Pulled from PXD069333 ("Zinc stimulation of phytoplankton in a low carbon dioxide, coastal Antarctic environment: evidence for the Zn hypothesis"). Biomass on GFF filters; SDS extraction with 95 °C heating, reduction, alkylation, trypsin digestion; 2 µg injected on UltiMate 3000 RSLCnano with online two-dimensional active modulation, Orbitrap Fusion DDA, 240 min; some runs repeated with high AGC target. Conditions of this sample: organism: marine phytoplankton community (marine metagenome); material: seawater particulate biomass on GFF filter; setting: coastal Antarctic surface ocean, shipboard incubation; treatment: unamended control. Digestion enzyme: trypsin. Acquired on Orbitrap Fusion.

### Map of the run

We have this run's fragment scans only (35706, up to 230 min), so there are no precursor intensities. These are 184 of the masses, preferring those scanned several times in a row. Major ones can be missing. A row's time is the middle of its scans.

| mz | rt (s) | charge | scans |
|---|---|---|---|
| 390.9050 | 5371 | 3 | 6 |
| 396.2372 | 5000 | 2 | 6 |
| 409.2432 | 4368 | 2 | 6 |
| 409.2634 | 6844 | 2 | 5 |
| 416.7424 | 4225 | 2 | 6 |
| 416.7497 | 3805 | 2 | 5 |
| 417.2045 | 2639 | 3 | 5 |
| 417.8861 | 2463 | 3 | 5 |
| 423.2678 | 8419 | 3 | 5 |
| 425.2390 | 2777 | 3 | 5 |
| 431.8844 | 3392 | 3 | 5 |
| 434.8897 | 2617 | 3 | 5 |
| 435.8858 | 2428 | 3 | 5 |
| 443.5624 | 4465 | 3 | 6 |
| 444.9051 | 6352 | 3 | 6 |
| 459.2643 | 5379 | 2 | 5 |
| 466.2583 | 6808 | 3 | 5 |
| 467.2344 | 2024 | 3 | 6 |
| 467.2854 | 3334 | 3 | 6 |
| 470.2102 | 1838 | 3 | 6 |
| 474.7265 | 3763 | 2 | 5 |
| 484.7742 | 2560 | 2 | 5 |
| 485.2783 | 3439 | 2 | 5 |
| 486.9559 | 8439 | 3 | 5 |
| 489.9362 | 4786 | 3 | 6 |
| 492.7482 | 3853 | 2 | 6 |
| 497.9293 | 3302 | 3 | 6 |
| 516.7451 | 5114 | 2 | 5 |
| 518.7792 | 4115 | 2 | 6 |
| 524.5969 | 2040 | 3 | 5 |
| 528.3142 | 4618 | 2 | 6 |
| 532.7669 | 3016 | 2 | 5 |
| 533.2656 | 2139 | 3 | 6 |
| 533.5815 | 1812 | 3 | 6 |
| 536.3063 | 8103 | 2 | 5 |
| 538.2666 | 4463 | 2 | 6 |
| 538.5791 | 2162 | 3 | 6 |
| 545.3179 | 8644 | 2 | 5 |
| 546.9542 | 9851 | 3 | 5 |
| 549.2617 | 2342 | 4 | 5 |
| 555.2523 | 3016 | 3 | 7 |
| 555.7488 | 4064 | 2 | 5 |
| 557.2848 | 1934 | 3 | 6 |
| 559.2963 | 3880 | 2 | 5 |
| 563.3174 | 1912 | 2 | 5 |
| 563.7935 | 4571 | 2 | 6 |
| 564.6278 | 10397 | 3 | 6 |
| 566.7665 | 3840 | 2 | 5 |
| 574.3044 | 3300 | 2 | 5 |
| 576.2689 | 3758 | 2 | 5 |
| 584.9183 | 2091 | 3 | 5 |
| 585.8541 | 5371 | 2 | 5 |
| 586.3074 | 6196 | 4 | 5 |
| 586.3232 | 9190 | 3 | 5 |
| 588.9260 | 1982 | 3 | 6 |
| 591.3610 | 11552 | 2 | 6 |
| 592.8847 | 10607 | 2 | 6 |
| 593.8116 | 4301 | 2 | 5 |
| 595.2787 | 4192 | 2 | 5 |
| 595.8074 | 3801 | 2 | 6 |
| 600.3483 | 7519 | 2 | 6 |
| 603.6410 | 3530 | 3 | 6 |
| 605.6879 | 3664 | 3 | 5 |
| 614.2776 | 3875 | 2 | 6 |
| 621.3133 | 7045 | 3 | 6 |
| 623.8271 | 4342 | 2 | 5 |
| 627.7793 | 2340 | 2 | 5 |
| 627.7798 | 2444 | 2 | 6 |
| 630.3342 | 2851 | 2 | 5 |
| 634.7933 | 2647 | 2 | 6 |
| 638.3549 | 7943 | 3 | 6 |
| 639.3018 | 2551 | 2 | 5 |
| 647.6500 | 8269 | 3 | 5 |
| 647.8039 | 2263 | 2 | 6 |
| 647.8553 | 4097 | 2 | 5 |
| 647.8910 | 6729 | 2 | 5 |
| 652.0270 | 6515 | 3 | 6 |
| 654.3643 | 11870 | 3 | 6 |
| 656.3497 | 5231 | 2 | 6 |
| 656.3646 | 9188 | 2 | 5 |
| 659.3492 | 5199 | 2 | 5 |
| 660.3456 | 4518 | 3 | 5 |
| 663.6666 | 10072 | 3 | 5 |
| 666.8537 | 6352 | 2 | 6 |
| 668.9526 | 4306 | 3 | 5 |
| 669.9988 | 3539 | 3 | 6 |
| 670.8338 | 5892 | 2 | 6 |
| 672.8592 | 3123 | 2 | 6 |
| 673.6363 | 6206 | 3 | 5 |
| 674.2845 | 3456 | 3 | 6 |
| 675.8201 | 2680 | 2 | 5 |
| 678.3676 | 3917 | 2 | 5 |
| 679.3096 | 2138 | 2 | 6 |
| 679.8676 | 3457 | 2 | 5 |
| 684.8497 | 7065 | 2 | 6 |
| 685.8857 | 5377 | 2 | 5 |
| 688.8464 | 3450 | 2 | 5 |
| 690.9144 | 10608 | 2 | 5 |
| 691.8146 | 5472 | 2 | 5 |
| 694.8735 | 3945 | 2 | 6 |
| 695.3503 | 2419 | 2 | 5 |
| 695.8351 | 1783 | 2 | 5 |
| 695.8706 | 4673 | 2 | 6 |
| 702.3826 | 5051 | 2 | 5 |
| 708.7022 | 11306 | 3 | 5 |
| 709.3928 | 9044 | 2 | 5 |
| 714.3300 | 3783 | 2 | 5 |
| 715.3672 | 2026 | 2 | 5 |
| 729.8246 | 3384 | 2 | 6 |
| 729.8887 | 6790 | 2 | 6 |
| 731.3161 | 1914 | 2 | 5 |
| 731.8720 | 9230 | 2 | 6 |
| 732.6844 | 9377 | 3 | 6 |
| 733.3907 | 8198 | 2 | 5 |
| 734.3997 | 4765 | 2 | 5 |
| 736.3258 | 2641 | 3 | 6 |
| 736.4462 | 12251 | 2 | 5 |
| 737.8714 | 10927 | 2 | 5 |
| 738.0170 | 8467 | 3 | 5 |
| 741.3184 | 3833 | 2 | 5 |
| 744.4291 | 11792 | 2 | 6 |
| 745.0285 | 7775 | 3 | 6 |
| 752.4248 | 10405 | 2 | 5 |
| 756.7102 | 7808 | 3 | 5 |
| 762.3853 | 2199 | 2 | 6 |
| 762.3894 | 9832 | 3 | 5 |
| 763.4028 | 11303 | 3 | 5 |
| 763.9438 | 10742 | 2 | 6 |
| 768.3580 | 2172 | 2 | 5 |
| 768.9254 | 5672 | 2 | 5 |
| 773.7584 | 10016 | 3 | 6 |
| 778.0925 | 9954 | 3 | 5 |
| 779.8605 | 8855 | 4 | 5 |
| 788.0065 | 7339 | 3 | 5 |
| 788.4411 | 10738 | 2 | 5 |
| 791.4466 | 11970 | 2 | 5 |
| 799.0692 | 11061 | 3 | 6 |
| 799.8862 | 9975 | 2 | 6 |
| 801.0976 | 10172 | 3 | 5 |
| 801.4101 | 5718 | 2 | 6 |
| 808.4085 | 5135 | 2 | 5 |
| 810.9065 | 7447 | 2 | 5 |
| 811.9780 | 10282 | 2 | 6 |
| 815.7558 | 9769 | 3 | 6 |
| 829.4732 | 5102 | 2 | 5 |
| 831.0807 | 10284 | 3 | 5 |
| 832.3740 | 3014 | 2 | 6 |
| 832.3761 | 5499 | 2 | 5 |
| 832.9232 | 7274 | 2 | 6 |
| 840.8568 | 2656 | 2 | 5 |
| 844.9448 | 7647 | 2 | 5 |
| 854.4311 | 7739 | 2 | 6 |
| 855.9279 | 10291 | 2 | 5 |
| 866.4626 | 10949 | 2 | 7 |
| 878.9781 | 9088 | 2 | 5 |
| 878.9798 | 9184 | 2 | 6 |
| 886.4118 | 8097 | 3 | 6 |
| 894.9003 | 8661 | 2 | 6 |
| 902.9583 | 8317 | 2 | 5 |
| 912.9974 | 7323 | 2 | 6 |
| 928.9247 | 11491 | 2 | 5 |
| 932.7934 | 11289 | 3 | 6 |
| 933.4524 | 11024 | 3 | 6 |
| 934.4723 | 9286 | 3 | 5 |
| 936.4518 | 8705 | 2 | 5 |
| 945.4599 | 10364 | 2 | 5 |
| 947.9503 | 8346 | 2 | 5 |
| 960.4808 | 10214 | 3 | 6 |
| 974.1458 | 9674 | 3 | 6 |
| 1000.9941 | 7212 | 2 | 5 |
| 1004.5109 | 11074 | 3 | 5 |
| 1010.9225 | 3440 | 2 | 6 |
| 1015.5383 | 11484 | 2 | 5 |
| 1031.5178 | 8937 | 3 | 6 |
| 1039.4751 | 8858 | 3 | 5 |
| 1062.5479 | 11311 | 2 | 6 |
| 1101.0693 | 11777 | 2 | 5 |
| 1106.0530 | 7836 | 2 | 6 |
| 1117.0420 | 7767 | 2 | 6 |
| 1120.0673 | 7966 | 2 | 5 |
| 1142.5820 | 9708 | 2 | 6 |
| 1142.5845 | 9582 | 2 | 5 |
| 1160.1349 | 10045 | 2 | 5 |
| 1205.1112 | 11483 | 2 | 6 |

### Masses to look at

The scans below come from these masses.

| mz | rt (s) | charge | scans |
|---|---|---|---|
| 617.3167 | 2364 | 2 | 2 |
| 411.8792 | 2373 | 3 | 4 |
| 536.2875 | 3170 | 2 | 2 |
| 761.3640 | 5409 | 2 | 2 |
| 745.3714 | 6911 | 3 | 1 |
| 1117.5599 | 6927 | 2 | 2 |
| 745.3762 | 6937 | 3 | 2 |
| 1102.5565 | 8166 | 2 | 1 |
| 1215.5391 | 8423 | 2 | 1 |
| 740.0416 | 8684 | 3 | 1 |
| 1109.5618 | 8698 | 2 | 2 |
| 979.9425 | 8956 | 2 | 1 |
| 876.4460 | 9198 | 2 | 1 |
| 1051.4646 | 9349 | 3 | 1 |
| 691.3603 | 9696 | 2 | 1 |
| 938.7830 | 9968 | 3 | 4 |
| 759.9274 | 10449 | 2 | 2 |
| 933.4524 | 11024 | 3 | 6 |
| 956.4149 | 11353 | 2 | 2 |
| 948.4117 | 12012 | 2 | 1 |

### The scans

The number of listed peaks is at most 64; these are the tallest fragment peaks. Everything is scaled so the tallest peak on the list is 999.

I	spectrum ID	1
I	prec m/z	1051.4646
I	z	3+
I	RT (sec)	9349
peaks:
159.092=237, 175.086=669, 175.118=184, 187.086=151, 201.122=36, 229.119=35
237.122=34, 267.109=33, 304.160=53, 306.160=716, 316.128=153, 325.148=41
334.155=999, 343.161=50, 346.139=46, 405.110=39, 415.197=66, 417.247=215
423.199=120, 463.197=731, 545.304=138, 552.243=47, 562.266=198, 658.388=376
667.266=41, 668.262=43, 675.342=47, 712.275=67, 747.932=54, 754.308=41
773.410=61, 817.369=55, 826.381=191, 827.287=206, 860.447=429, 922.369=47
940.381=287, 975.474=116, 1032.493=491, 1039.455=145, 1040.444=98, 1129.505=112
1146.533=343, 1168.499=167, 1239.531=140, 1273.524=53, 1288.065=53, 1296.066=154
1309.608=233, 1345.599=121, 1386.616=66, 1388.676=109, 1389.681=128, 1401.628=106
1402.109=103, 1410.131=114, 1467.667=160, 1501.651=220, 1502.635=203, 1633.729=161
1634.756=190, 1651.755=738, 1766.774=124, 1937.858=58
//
Suggested sequence: FWEVVC(triox)DEHGVDPTGTYHGDSDLQLER - unlikely
What each peak is:
mz,ion
175.118,y1 +R
304.160,y2 +E
417.247,y3 +L
545.304,y4 +Q
658.388,y5 +L
773.410,y6 +D
860.447,y7 +S
975.474,y8 +D
1032.493,y9 +G
334.155,b2 +FW
463.197,b3 +E
562.266,b4 +V
306.160,a2
201.122,int(EV-CO)
229.119,int(EV)
267.109,int(EH)
316.128,int(WE)
415.197,int(WEV)
423.199,int(EHGV)
159.092,immonium W

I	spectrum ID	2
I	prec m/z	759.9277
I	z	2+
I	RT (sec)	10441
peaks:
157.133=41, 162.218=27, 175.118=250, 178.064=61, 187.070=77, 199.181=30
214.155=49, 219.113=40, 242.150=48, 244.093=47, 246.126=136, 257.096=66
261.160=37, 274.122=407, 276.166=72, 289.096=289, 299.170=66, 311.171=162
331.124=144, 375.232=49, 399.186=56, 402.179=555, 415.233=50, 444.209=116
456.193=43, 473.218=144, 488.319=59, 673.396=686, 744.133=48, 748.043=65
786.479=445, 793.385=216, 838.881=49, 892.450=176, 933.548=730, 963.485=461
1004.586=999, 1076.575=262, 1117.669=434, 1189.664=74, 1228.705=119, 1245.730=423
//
Suggested sequence: IC(cam)QLAFLGNIITR - confident
What each peak is:
mz,ion
175.118,y1 +R
276.166,y2 +T
673.396,y6
786.479,y7 +L
933.548,y8 +F
1004.586,y9 +A
1117.669,y10 +L
1245.730,y11 +Q
274.122,b2 +IC(cam)
402.179,b3 +Q
1228.705,y11-NH3
246.126,a2
214.155,int(QL-CO)
219.113,int(AF)
242.150,int(QL)
261.160,int(FL)
289.096,int(C(cam)Q)
473.218,int(C(cam)QLA)

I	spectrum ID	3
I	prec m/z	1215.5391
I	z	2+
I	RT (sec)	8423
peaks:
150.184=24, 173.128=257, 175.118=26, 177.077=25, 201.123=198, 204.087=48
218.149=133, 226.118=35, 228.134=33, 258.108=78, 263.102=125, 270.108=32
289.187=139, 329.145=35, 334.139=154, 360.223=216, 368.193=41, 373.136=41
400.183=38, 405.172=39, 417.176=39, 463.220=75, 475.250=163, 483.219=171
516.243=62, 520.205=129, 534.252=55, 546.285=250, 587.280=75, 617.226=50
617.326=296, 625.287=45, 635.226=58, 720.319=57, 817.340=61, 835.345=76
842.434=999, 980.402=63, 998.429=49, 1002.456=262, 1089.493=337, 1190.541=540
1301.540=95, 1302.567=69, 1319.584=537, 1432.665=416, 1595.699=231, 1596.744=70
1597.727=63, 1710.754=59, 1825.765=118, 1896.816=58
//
Suggested sequence: TVFDAADDYLETSC(cam)PGAAADAAAK - confident
What each peak is:
mz,ion
218.149,y2 +AK
289.187,y3 +A
360.223,y4 +A
475.250,y5 +D
546.285,y6 +A
617.326,y7 +A
842.434,y10 +PGA
1002.456,y11 +C(cam)
1089.493,y12 +S
1190.541,y13 +T
1319.584,y14 +E
1432.665,y15 +L
1710.754,y17 +DY
1825.765,y18 +D
1896.816,y19 +A
201.123,b2 +TV
463.220,b4 +FD
534.252,b5 +A
720.319,b7 +AD
835.345,b8 +D
1302.567,y14-NH3
516.243,b5-H2O
587.280,b6-H2O
817.340,b8-H2O
980.402,b9-H2O
173.128,a2
226.118,int(PGA)
258.108,int(DAA)
263.102,int(FD)
329.145,int(AAAD)
334.139,int(FDA)
368.193,int(PGAAA)
373.136,int(DAAD)
483.219,int(PGAAAD)

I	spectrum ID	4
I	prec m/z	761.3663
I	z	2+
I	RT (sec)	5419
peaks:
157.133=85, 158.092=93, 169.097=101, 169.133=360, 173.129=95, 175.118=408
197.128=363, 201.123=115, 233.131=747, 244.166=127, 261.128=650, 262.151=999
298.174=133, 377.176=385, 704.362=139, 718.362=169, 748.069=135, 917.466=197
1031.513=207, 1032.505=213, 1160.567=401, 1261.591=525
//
Suggested sequence: M(ox)LTENAQELVDSR - confident
What each peak is:
mz,ion
175.118,y1 +R
262.151,y2 +S
377.176,y3 +D
718.362,y6 +ELV
917.466,y8 +AQ
1031.513,y9 +N
1160.567,y10 +E
1261.591,y11 +T
261.128,b2 +M(ox)L
158.092,y1-NH3
197.128,b2-CH4SO
298.174,b3-CH4SO
233.131,a2

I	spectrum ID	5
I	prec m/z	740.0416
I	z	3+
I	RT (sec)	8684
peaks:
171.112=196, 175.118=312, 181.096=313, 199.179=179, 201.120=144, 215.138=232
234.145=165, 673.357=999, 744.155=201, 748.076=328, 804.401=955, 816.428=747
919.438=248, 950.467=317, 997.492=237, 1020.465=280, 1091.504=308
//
Suggested sequence: IPSAVGYQPTLATDMGGLQE(me)R - unlikely
What each peak is:
mz,ion
175.118,y1 +R
673.357,y6
804.401,y7 +M
919.438,y8 +D
1020.465,y9 +T
1091.504,y10 +A
816.428,b8
997.492,b10-NH3
171.112,int(AV)
215.138,int(TL)

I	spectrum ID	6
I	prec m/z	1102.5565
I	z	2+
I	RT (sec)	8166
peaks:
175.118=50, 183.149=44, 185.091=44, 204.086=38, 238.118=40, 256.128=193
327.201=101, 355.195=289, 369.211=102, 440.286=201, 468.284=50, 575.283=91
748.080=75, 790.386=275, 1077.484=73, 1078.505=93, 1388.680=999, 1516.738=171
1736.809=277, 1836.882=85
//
Suggested sequence: IPSAVGYQPTLATDMGGLQER - probable
What each peak is:
mz,ion
175.118,y1 +R
790.386,y7
1388.680,y13
1516.738,y14 +Q
1736.809,y16 +GY
369.211,b4
468.284,b5 +V
183.149,a2
440.286,a5
185.091,int(PS)
238.118,int(PSA-H2O)
256.128,int(PSA)
355.195,int(PSAV)
575.283,int(PSAVGY)

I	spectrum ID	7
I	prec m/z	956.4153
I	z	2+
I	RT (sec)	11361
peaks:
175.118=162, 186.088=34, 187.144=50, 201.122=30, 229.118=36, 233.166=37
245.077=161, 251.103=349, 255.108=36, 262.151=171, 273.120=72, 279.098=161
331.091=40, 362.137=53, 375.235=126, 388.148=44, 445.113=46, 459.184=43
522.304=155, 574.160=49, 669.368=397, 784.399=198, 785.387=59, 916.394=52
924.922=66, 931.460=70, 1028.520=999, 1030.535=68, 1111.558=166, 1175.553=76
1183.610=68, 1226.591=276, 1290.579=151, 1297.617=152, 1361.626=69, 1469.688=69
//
Suggested sequence: DYTGNADM(ox)PFDFFLSR - confident
What each peak is:
mz,ion
175.118,y1 +R
262.151,y2 +S
375.235,y3 +L
522.304,y4 +F
669.368,y5 +F
784.399,y6 +D
931.460,y7 +F
1028.520,y8 +P
1175.553,y9 +M(ox)
1290.579,y10 +D
1361.626,y11 +A
279.098,b2 +DY
1111.558,y9-CH4SO
1226.591,y10-CH4SO
1297.617,y11-CH4SO
362.137,b3-H2O
251.103,a2
186.088,int(NA)
201.122,int(LS)
255.108,int(TGN-H2O)
273.120,int(TGN)

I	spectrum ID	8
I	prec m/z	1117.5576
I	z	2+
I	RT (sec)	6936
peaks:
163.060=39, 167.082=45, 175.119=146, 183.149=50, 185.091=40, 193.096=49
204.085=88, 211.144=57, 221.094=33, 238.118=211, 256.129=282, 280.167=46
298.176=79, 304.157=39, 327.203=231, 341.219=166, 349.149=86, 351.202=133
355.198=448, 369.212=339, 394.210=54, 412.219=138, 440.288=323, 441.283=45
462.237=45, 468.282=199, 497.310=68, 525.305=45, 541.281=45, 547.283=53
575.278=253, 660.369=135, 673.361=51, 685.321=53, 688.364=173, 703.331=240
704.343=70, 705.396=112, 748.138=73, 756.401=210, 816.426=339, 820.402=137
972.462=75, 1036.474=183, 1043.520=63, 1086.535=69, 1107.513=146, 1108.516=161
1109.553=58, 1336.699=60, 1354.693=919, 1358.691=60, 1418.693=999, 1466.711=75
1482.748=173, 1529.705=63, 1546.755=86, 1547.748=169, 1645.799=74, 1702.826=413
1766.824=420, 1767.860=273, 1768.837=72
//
Relative to scan 6, this peptide measures about 30.00 Da heavier. Recurring here: that scan's b4, b5 and y1. Shifted by that mass: scan 6's y7 to 820.402, y13 to 1418.693, y14 to 1546.755, y16 to 1766.824.
Suggested sequence: IPSAVGYQPTLATDM(ox)GGLQE(me)R - possible
What each peak is:
mz,ion
175.119,y1 +R
673.361,y6
820.402,y7 +M(ox)
1036.474,y9 +TD
1107.513,y10 +A
1418.693,y13 +PTL
1546.755,y14 +Q
1766.824,y16 +GY
211.144,b2 +IP
298.176,b3 +S
369.212,b4 +A
468.282,b5 +V
525.305,b6 +G
688.364,b7 +Y
816.426,b8 +Q
756.401,y7-CH4SO
1354.693,y13-CH4SO
1482.748,y14-CH4SO
280.167,b3-H2O
351.202,b4-H2O
183.149,a2
341.219,a4
440.288,a5
497.310,a6
660.369,a7
238.118,int(PSA-H2O)
256.129,int(PSA)
349.149,int(GYQ)
355.198,int(PSAV)
412.219,int(PSAVG)
1108.516,y10 iso1

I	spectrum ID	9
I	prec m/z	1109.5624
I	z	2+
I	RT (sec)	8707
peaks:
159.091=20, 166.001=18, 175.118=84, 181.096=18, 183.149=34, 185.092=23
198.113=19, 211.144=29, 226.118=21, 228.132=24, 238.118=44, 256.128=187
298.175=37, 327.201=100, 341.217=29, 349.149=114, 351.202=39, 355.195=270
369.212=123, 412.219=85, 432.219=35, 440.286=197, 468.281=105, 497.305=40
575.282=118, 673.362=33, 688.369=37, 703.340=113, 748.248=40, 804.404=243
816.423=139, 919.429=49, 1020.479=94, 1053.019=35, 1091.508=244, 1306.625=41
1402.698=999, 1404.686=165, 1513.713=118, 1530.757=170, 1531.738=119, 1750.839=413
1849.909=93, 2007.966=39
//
Suggested sequence: IPSAVGYQPTLATDMGGLQE(me)R - unlikely
What each peak is:
mz,ion
175.118,y1 +R
673.362,y6
804.404,y7 +M
919.429,y8 +D
1020.479,y9 +T
1091.508,y10 +A
1402.698,y13 +PTL
1530.757,y14 +Q
1750.839,y16 +GY
1849.909,y17 +V
2007.966,y19 +SA
1053.019,y20^2 +P
211.144,b2 +IP
298.175,b3 +S
369.212,b4 +A
468.281,b5 +V
688.369,b7 +GY
816.423,b8 +Q
351.202,b4-H2O
183.149,a2
341.217,a4
440.286,a5
185.092,int(PS)
226.118,int(QP)
228.132,int(AVG)
238.118,int(PSA-H2O)
256.128,int(PSA)
349.149,int(GYQ)
355.195,int(PSAV)
412.219,int(PSAVG)
575.282,int(PSAVGY)

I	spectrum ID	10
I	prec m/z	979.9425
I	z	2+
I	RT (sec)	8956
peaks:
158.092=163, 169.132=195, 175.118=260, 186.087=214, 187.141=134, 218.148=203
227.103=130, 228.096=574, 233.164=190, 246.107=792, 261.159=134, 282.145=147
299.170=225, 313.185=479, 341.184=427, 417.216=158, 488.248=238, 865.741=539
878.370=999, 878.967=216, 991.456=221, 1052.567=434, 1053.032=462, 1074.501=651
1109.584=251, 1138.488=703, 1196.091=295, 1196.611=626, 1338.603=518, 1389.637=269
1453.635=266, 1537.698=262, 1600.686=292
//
Suggested sequence: SGTIFDSIM(ox)ITDDEAEAK - probable
What each peak is:
mz,ion
218.148,y2 +AK
878.370,y8
991.456,y9 +I
1138.488,y10 +M(ox)
1338.603,y12 +SI
1453.635,y13 +D
1600.686,y14 +F
246.107,b3 +SGT
1389.637,y13-CH4SO
228.096,b3-H2O
341.184,b4-H2O
488.248,b5-H2O
233.164,int(IF-CO)
261.159,int(IF)

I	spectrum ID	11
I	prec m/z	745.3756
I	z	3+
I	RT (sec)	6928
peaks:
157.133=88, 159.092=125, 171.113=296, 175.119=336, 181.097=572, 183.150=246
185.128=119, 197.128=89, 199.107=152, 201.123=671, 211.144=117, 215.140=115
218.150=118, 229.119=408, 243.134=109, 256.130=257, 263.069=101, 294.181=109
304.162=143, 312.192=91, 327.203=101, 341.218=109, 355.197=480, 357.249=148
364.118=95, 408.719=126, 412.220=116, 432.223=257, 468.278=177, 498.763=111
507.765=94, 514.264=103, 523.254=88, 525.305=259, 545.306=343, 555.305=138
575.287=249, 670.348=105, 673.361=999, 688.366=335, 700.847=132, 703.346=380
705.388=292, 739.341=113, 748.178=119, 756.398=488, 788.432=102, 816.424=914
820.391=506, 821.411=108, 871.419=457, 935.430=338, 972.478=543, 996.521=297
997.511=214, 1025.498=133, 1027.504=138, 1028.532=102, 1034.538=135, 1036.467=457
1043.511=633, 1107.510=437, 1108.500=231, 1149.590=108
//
Suggested sequence: no reliable match

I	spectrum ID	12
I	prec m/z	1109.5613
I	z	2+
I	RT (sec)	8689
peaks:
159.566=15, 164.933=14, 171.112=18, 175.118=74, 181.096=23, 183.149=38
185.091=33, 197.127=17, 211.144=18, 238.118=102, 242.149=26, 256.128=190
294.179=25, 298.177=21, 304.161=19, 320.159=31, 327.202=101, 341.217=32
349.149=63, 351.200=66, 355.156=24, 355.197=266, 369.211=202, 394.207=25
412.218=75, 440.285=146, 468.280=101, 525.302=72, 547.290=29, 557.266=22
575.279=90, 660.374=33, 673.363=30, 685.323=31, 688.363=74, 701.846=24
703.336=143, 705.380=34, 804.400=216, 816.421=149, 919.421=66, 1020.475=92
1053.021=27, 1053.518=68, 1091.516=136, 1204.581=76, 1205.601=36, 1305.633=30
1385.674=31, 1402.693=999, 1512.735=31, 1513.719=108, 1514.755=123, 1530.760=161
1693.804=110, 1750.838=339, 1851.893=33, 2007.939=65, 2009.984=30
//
Suggested sequence: IPSAVGYQPTLATDMGGLQE(me)R - possible
What each peak is:
mz,ion
175.118,y1 +R
673.363,y6
804.400,y7 +M
919.421,y8 +D
1020.475,y9 +T
1091.516,y10 +A
1204.581,y11 +L
1305.633,y12 +T
1402.693,y13 +P
701.846,y13^2
1530.760,y14 +Q
1693.804,y15 +Y
1750.838,y16 +G
1053.021,y20^2
211.144,b2 +IP
298.177,b3 +S
369.211,b4 +A
468.280,b5 +V
525.302,b6 +G
688.363,b7 +Y
816.421,b8 +Q
1385.674,y13-NH3
1512.735,y14-H2O
1513.719,y14-NH3
351.200,b4-H2O
183.149,a2
341.217,a4
440.285,a5
171.112,int(AV)
185.091,int(PS)
238.118,int(PSA-H2O)
242.149,int(LQ)
256.128,int(PSA)
320.159,int(VGY)
349.149,int(GYQ)
355.197,int(PSAV)
412.218,int(PSAVG)
575.279,int(PSAVGY)

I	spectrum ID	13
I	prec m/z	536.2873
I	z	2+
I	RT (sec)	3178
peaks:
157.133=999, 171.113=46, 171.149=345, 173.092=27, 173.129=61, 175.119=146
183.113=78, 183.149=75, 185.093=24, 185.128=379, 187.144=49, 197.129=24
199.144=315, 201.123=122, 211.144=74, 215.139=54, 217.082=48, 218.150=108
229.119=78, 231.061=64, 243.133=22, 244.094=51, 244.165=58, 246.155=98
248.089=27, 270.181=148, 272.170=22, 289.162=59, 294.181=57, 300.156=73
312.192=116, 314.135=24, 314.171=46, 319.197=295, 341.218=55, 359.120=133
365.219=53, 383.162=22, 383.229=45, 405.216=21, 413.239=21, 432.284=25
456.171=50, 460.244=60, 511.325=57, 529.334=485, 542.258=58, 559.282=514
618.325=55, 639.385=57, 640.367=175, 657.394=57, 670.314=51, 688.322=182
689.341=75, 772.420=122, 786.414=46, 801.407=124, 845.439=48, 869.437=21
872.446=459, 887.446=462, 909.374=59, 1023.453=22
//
Suggested sequence: unidentified
Seems to contain ions of: VVALEPSEAR/2 at m/z 535.80, with y1 175.119, b2 199.144, y2 246.155, b3 270.181, y5 559.282, y6 688.322, y7 801.407, y8 872.446

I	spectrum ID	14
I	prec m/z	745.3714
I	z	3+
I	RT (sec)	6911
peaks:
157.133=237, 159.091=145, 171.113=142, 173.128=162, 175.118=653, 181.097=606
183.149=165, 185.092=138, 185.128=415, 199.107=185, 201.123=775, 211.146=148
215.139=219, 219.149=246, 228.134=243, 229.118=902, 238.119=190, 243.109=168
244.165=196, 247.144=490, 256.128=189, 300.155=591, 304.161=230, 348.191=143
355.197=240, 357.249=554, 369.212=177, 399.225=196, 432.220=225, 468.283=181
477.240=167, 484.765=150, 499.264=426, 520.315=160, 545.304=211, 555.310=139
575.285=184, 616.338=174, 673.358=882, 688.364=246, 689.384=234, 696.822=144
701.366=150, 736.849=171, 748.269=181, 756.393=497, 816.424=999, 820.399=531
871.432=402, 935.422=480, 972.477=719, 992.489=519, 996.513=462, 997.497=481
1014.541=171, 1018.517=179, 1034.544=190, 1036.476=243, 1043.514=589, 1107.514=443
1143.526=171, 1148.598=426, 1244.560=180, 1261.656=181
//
Suggested sequence: no peptide assigned

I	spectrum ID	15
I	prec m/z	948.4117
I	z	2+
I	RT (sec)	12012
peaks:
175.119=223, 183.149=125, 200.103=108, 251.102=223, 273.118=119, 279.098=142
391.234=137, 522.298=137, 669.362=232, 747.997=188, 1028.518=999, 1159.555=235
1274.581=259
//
Compared with scan 7, the neutral mass is about 16.01 Da lighter. Shared peaks include that scan's b2, y1, y4, y5 and y8. Moved by the same mass: scan 7's y9 to 1159.555, y10 to 1274.581.
Suggested sequence: DYTGNADMPFDFFLSR - probable
What each peak is:
mz,ion
175.119,y1 +R
522.298,y4 +FLS
669.362,y5 +F
1028.518,y8 +PFD
1159.555,y9 +M
1274.581,y10 +D
279.098,b2 +DY
251.102,a2
273.118,int(TGN)

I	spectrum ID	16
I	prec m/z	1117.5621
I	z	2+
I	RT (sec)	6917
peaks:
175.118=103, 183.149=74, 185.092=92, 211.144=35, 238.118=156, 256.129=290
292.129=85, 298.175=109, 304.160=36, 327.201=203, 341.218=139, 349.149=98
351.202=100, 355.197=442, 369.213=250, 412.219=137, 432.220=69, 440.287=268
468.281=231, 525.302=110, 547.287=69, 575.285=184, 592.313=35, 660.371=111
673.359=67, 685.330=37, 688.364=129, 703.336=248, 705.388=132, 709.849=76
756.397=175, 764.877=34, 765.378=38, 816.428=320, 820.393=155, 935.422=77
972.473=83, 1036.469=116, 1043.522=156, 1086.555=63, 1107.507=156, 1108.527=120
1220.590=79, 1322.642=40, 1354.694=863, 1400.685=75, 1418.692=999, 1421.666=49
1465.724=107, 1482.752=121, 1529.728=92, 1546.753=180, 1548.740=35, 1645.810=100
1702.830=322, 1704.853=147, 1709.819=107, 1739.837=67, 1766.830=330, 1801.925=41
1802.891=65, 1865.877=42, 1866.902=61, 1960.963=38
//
Suggested sequence: no reliable match

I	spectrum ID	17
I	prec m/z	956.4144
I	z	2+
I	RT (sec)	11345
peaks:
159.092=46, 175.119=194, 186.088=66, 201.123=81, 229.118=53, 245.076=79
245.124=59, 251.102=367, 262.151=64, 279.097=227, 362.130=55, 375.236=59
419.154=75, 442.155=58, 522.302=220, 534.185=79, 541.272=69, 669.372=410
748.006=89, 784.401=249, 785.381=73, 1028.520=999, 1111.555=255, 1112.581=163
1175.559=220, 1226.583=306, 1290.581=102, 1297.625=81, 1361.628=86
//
The same precursor as scan 7 and at about the same time. Recurring here: scan 7's y3, y4, y5, y6, y8, y9, y10 and y11.
Suggested sequence: DYTGNADM(ox)PFDFFLSR - confident
What each peak is:
mz,ion
175.119,y1 +R
262.151,y2 +S
375.236,y3 +L
522.302,y4 +F
669.372,y5 +F
784.401,y6 +D
1028.520,y8 +PF
1175.559,y9 +M(ox)
1290.581,y10 +D
1361.628,y11 +A
279.097,b2 +DY
245.124,y2-NH3
1111.555,y9-CH4SO
1226.583,y10-CH4SO
1297.625,y11-CH4SO
362.130,b3-H2O
419.154,b4-H2O
534.185,b5-NH3
251.102,a2
186.088,int(NA)
201.123,int(LS)

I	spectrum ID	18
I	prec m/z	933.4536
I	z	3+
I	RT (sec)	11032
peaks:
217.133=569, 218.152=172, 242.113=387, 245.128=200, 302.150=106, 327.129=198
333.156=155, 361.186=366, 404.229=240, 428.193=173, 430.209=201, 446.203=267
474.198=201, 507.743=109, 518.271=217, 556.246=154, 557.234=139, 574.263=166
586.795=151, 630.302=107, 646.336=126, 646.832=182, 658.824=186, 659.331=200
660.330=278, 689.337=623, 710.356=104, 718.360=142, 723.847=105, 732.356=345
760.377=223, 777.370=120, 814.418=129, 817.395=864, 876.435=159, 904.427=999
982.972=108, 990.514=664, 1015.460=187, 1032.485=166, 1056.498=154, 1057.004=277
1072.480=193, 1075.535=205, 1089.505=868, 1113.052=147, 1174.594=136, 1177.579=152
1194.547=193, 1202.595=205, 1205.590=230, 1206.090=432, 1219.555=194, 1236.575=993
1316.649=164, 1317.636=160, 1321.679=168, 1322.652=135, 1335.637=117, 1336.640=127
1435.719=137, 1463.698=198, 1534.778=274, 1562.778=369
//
Suggested sequence: SGPFGQIFRPDNFVFGQSGAGNNWAK - likely; or SGPFGQLFRPDNFVFGQSGAGNNWAK - unlikely
What each peak is (first sequence):
mz,ion
218.152,y2 +AK
404.229,y3 +W
518.271,y4 +N
689.337,y6 +GN
760.377,y7 +A
817.395,y8 +G
904.427,y9 +S
1032.485,y10 +Q
1089.505,y11 +G
1236.575,y12 +F
1335.637,y13 +V
982.972,y18^2
1056.498,y19^2 +F
1113.052,y20^2 +I
1205.590,y22^2 +GQ
242.113,b3 +SGP
446.203,b5 +FG
574.263,b6 +Q
990.514,b9 +IFR
1202.595,b11 +PD
1316.649,b12 +N
658.824,b12^2
1463.698,b13 +F
732.356,b13^2
1562.778,b14 +V
1015.460,y10-NH3
507.743,y10-H2O^2
1072.480,y11-NH3
1219.555,y12-NH3
1317.636,y13-H2O
428.193,b5-H2O
556.246,b6-H2O
557.234,b6-NH3
723.847,b13-NH3^2
1174.594,a11
1435.719,a13
1534.778,a14
217.133,int(PF-CO)
245.128,int(PF)
302.150,int(GPF)
327.129,int(PDN)
333.156,int(FGQ)
361.186,int(NFV)
430.209,int(PFGQ)
474.198,int(PDNF)
659.331,b12^2 iso1
1057.004,y19^2 iso1
1206.090,y22^2 iso1
1336.640,y13 iso1

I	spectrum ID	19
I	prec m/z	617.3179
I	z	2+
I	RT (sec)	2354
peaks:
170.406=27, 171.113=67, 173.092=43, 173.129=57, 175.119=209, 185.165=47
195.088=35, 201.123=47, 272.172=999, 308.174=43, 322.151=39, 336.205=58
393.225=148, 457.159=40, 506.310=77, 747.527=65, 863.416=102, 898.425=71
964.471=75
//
Suggested sequence: VVHGIPEDDPR - confident
What each peak is:
mz,ion
175.119,y1 +R
272.172,y2 +P
898.425,y8
336.205,b3 +VVH
393.225,b4 +G
506.310,b5 +I
171.113,int(GI)
195.088,int(HG)
308.174,int(HGI)
457.159,int(PEDD)

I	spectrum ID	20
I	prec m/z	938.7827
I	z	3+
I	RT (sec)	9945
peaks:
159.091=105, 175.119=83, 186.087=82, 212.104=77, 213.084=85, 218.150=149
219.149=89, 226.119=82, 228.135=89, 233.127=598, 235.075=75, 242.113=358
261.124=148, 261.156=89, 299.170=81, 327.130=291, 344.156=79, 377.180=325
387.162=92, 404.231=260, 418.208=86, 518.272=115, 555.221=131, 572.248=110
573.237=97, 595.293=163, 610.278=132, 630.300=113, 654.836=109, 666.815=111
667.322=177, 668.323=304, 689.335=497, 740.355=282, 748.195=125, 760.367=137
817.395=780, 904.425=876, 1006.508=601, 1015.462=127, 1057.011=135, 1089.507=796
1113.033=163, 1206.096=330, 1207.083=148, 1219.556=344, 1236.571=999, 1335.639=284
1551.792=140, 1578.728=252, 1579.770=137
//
Suggested sequence: SGPYGQIFRPDNFVFGQSGAGNNWAK - probable
What each peak is:
mz,ion
218.150,y2 +AK
404.231,y3 +W
518.272,y4 +N
689.335,y6 +GN
760.367,y7 +A
817.395,y8 +G
904.425,y9 +S
1089.507,y11 +GQ
1236.571,y12 +F
1335.639,y13 +V
668.323,y13^2
1113.033,y20^2
242.113,b3 +SGP
1006.508,b9
666.815,b12^2 +PDN
740.355,b13^2 +F
1015.462,y10-NH3
1219.556,y12-NH3
610.278,y12-NH3^2
1578.728,y15-H2O
387.162,b4-H2O
572.248,b6-H2O
573.237,b6-NH3
186.087,int(GQ)
233.127,int(PY-CO)
261.124,int(PY)
299.170,int(GQI)
327.130,int(PDN)
344.156,int(QSGA)
159.091,immonium W
667.322,b12^2 iso1

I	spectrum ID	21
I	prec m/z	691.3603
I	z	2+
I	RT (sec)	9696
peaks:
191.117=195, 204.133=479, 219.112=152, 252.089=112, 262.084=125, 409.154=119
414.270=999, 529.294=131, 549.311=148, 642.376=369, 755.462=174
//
Suggested sequence: AFNM(ox)FILDPIGK - confident
What each peak is:
mz,ion
204.133,y2 +GK
414.270,y4 +PI
529.294,y5 +D
642.376,y6 +L
755.462,y7 +I
219.112,b2 +AF
191.117,a2
262.084,int(NM(ox))
409.154,int(FNM(ox))

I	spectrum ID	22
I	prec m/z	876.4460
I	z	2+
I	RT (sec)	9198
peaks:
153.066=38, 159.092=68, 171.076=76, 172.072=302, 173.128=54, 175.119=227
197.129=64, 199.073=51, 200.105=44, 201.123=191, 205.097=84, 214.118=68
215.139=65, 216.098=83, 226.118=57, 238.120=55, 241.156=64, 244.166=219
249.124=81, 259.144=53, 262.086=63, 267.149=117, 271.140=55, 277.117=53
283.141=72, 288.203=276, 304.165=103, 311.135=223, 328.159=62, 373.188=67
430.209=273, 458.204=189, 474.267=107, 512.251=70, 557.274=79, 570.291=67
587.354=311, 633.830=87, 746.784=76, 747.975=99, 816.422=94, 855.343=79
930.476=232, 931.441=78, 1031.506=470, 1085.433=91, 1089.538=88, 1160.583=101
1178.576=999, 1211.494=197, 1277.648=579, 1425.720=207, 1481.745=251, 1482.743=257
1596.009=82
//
Suggested sequence: GNVGFVFTNGDLGAVRE - probable
What each peak is:
mz,ion
304.165,y2 +RE
474.267,y4 +AV
816.422,y8
930.476,y9 +N
1031.506,y10 +T
1178.576,y11 +F
1277.648,y12 +V
1481.745,y14 +GF
172.072,b2 +GN
271.140,b3 +V
328.159,b4 +G
1160.583,y11-H2O
311.135,b4-NH3
458.204,b5-NH3
557.274,b6-NH3
205.097,int(GF)
214.118,int(NV)
216.098,int(TN)
249.124,int(FT)
1482.743,y14 iso1

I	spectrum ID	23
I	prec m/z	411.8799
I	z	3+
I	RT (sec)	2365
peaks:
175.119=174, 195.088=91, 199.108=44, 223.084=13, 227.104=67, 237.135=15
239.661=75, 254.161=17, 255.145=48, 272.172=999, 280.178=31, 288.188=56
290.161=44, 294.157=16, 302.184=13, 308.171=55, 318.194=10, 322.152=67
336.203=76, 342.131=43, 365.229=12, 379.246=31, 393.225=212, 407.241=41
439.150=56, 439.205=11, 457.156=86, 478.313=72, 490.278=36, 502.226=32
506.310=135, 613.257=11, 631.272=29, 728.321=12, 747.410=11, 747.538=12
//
The same neutral mass as scan 19, in a different charge state and at about the same time. The peaks in common include that scan's b3, b4, b5, y1 and y2.
Suggested sequence: VVHGIPEDDPR - confident
What each peak is:
mz,ion
175.119,y1 +R
272.172,y2 +P
502.226,y4 +DD
631.272,y5 +E
728.321,y6 +P
336.203,b3 +VVH
393.225,b4 +G
506.310,b5 +I
302.184,b6^2 +P
254.161,y2-H2O
255.145,y2-NH3
613.257,y5-H2O
318.194,b3-H2O
365.229,a4
478.313,a5
195.088,int(HG)
199.108,int(PE-CO)
227.104,int(PE)
237.135,int(VH)
294.157,int(VHG)
308.171,int(HGI)
342.131,int(PED)
407.241,int(VHGI)
457.156,int(PEDD)

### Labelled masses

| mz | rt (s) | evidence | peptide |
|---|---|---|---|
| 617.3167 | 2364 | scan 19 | VVHGIPEDDPR |
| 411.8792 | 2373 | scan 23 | VVHGIPEDDPR |
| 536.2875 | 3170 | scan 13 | no label |
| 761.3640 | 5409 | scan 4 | M(ox)LTENAQELVDSR |
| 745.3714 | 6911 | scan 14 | no label |
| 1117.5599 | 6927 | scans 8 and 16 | IPSAVGYQPTLATDM(ox)GGLQE(me)R (uncertain) |
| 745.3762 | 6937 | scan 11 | no label |
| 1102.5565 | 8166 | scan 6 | IPSAVGYQPTLATDMGGLQER |
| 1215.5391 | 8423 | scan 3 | TVFDAADDYLETSC(cam)PGAAADAAAK |
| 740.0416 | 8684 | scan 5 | IPSAVGYQPTLATDMGGLQE(me)R (only a guess) |
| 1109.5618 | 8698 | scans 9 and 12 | IPSAVGYQPTLATDMGGLQE(me)R (only a guess) |
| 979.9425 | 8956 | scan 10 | SGTIFDSIM(ox)ITDDEAEAK |
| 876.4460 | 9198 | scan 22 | GNVGFVFTNGDLGAVRE |
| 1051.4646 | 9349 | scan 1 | FWEVVC(triox)DEHGVDPTGTYHGDSDLQLER (only a guess) |
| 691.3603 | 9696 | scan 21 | AFNM(ox)FILDPIGK |
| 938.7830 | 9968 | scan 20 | SGPYGQIFRPDNFVFGQSGAGNNWAK |
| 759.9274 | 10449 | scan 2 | IC(cam)QLAFLGNIITR |
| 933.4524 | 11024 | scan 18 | SGPFGQIFRPDNFVFGQSGAGNNWAK (I or L uncertain) |
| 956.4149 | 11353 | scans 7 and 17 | DYTGNADM(ox)PFDFFLSR |
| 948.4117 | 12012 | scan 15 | DYTGNADMPFDFFLSR |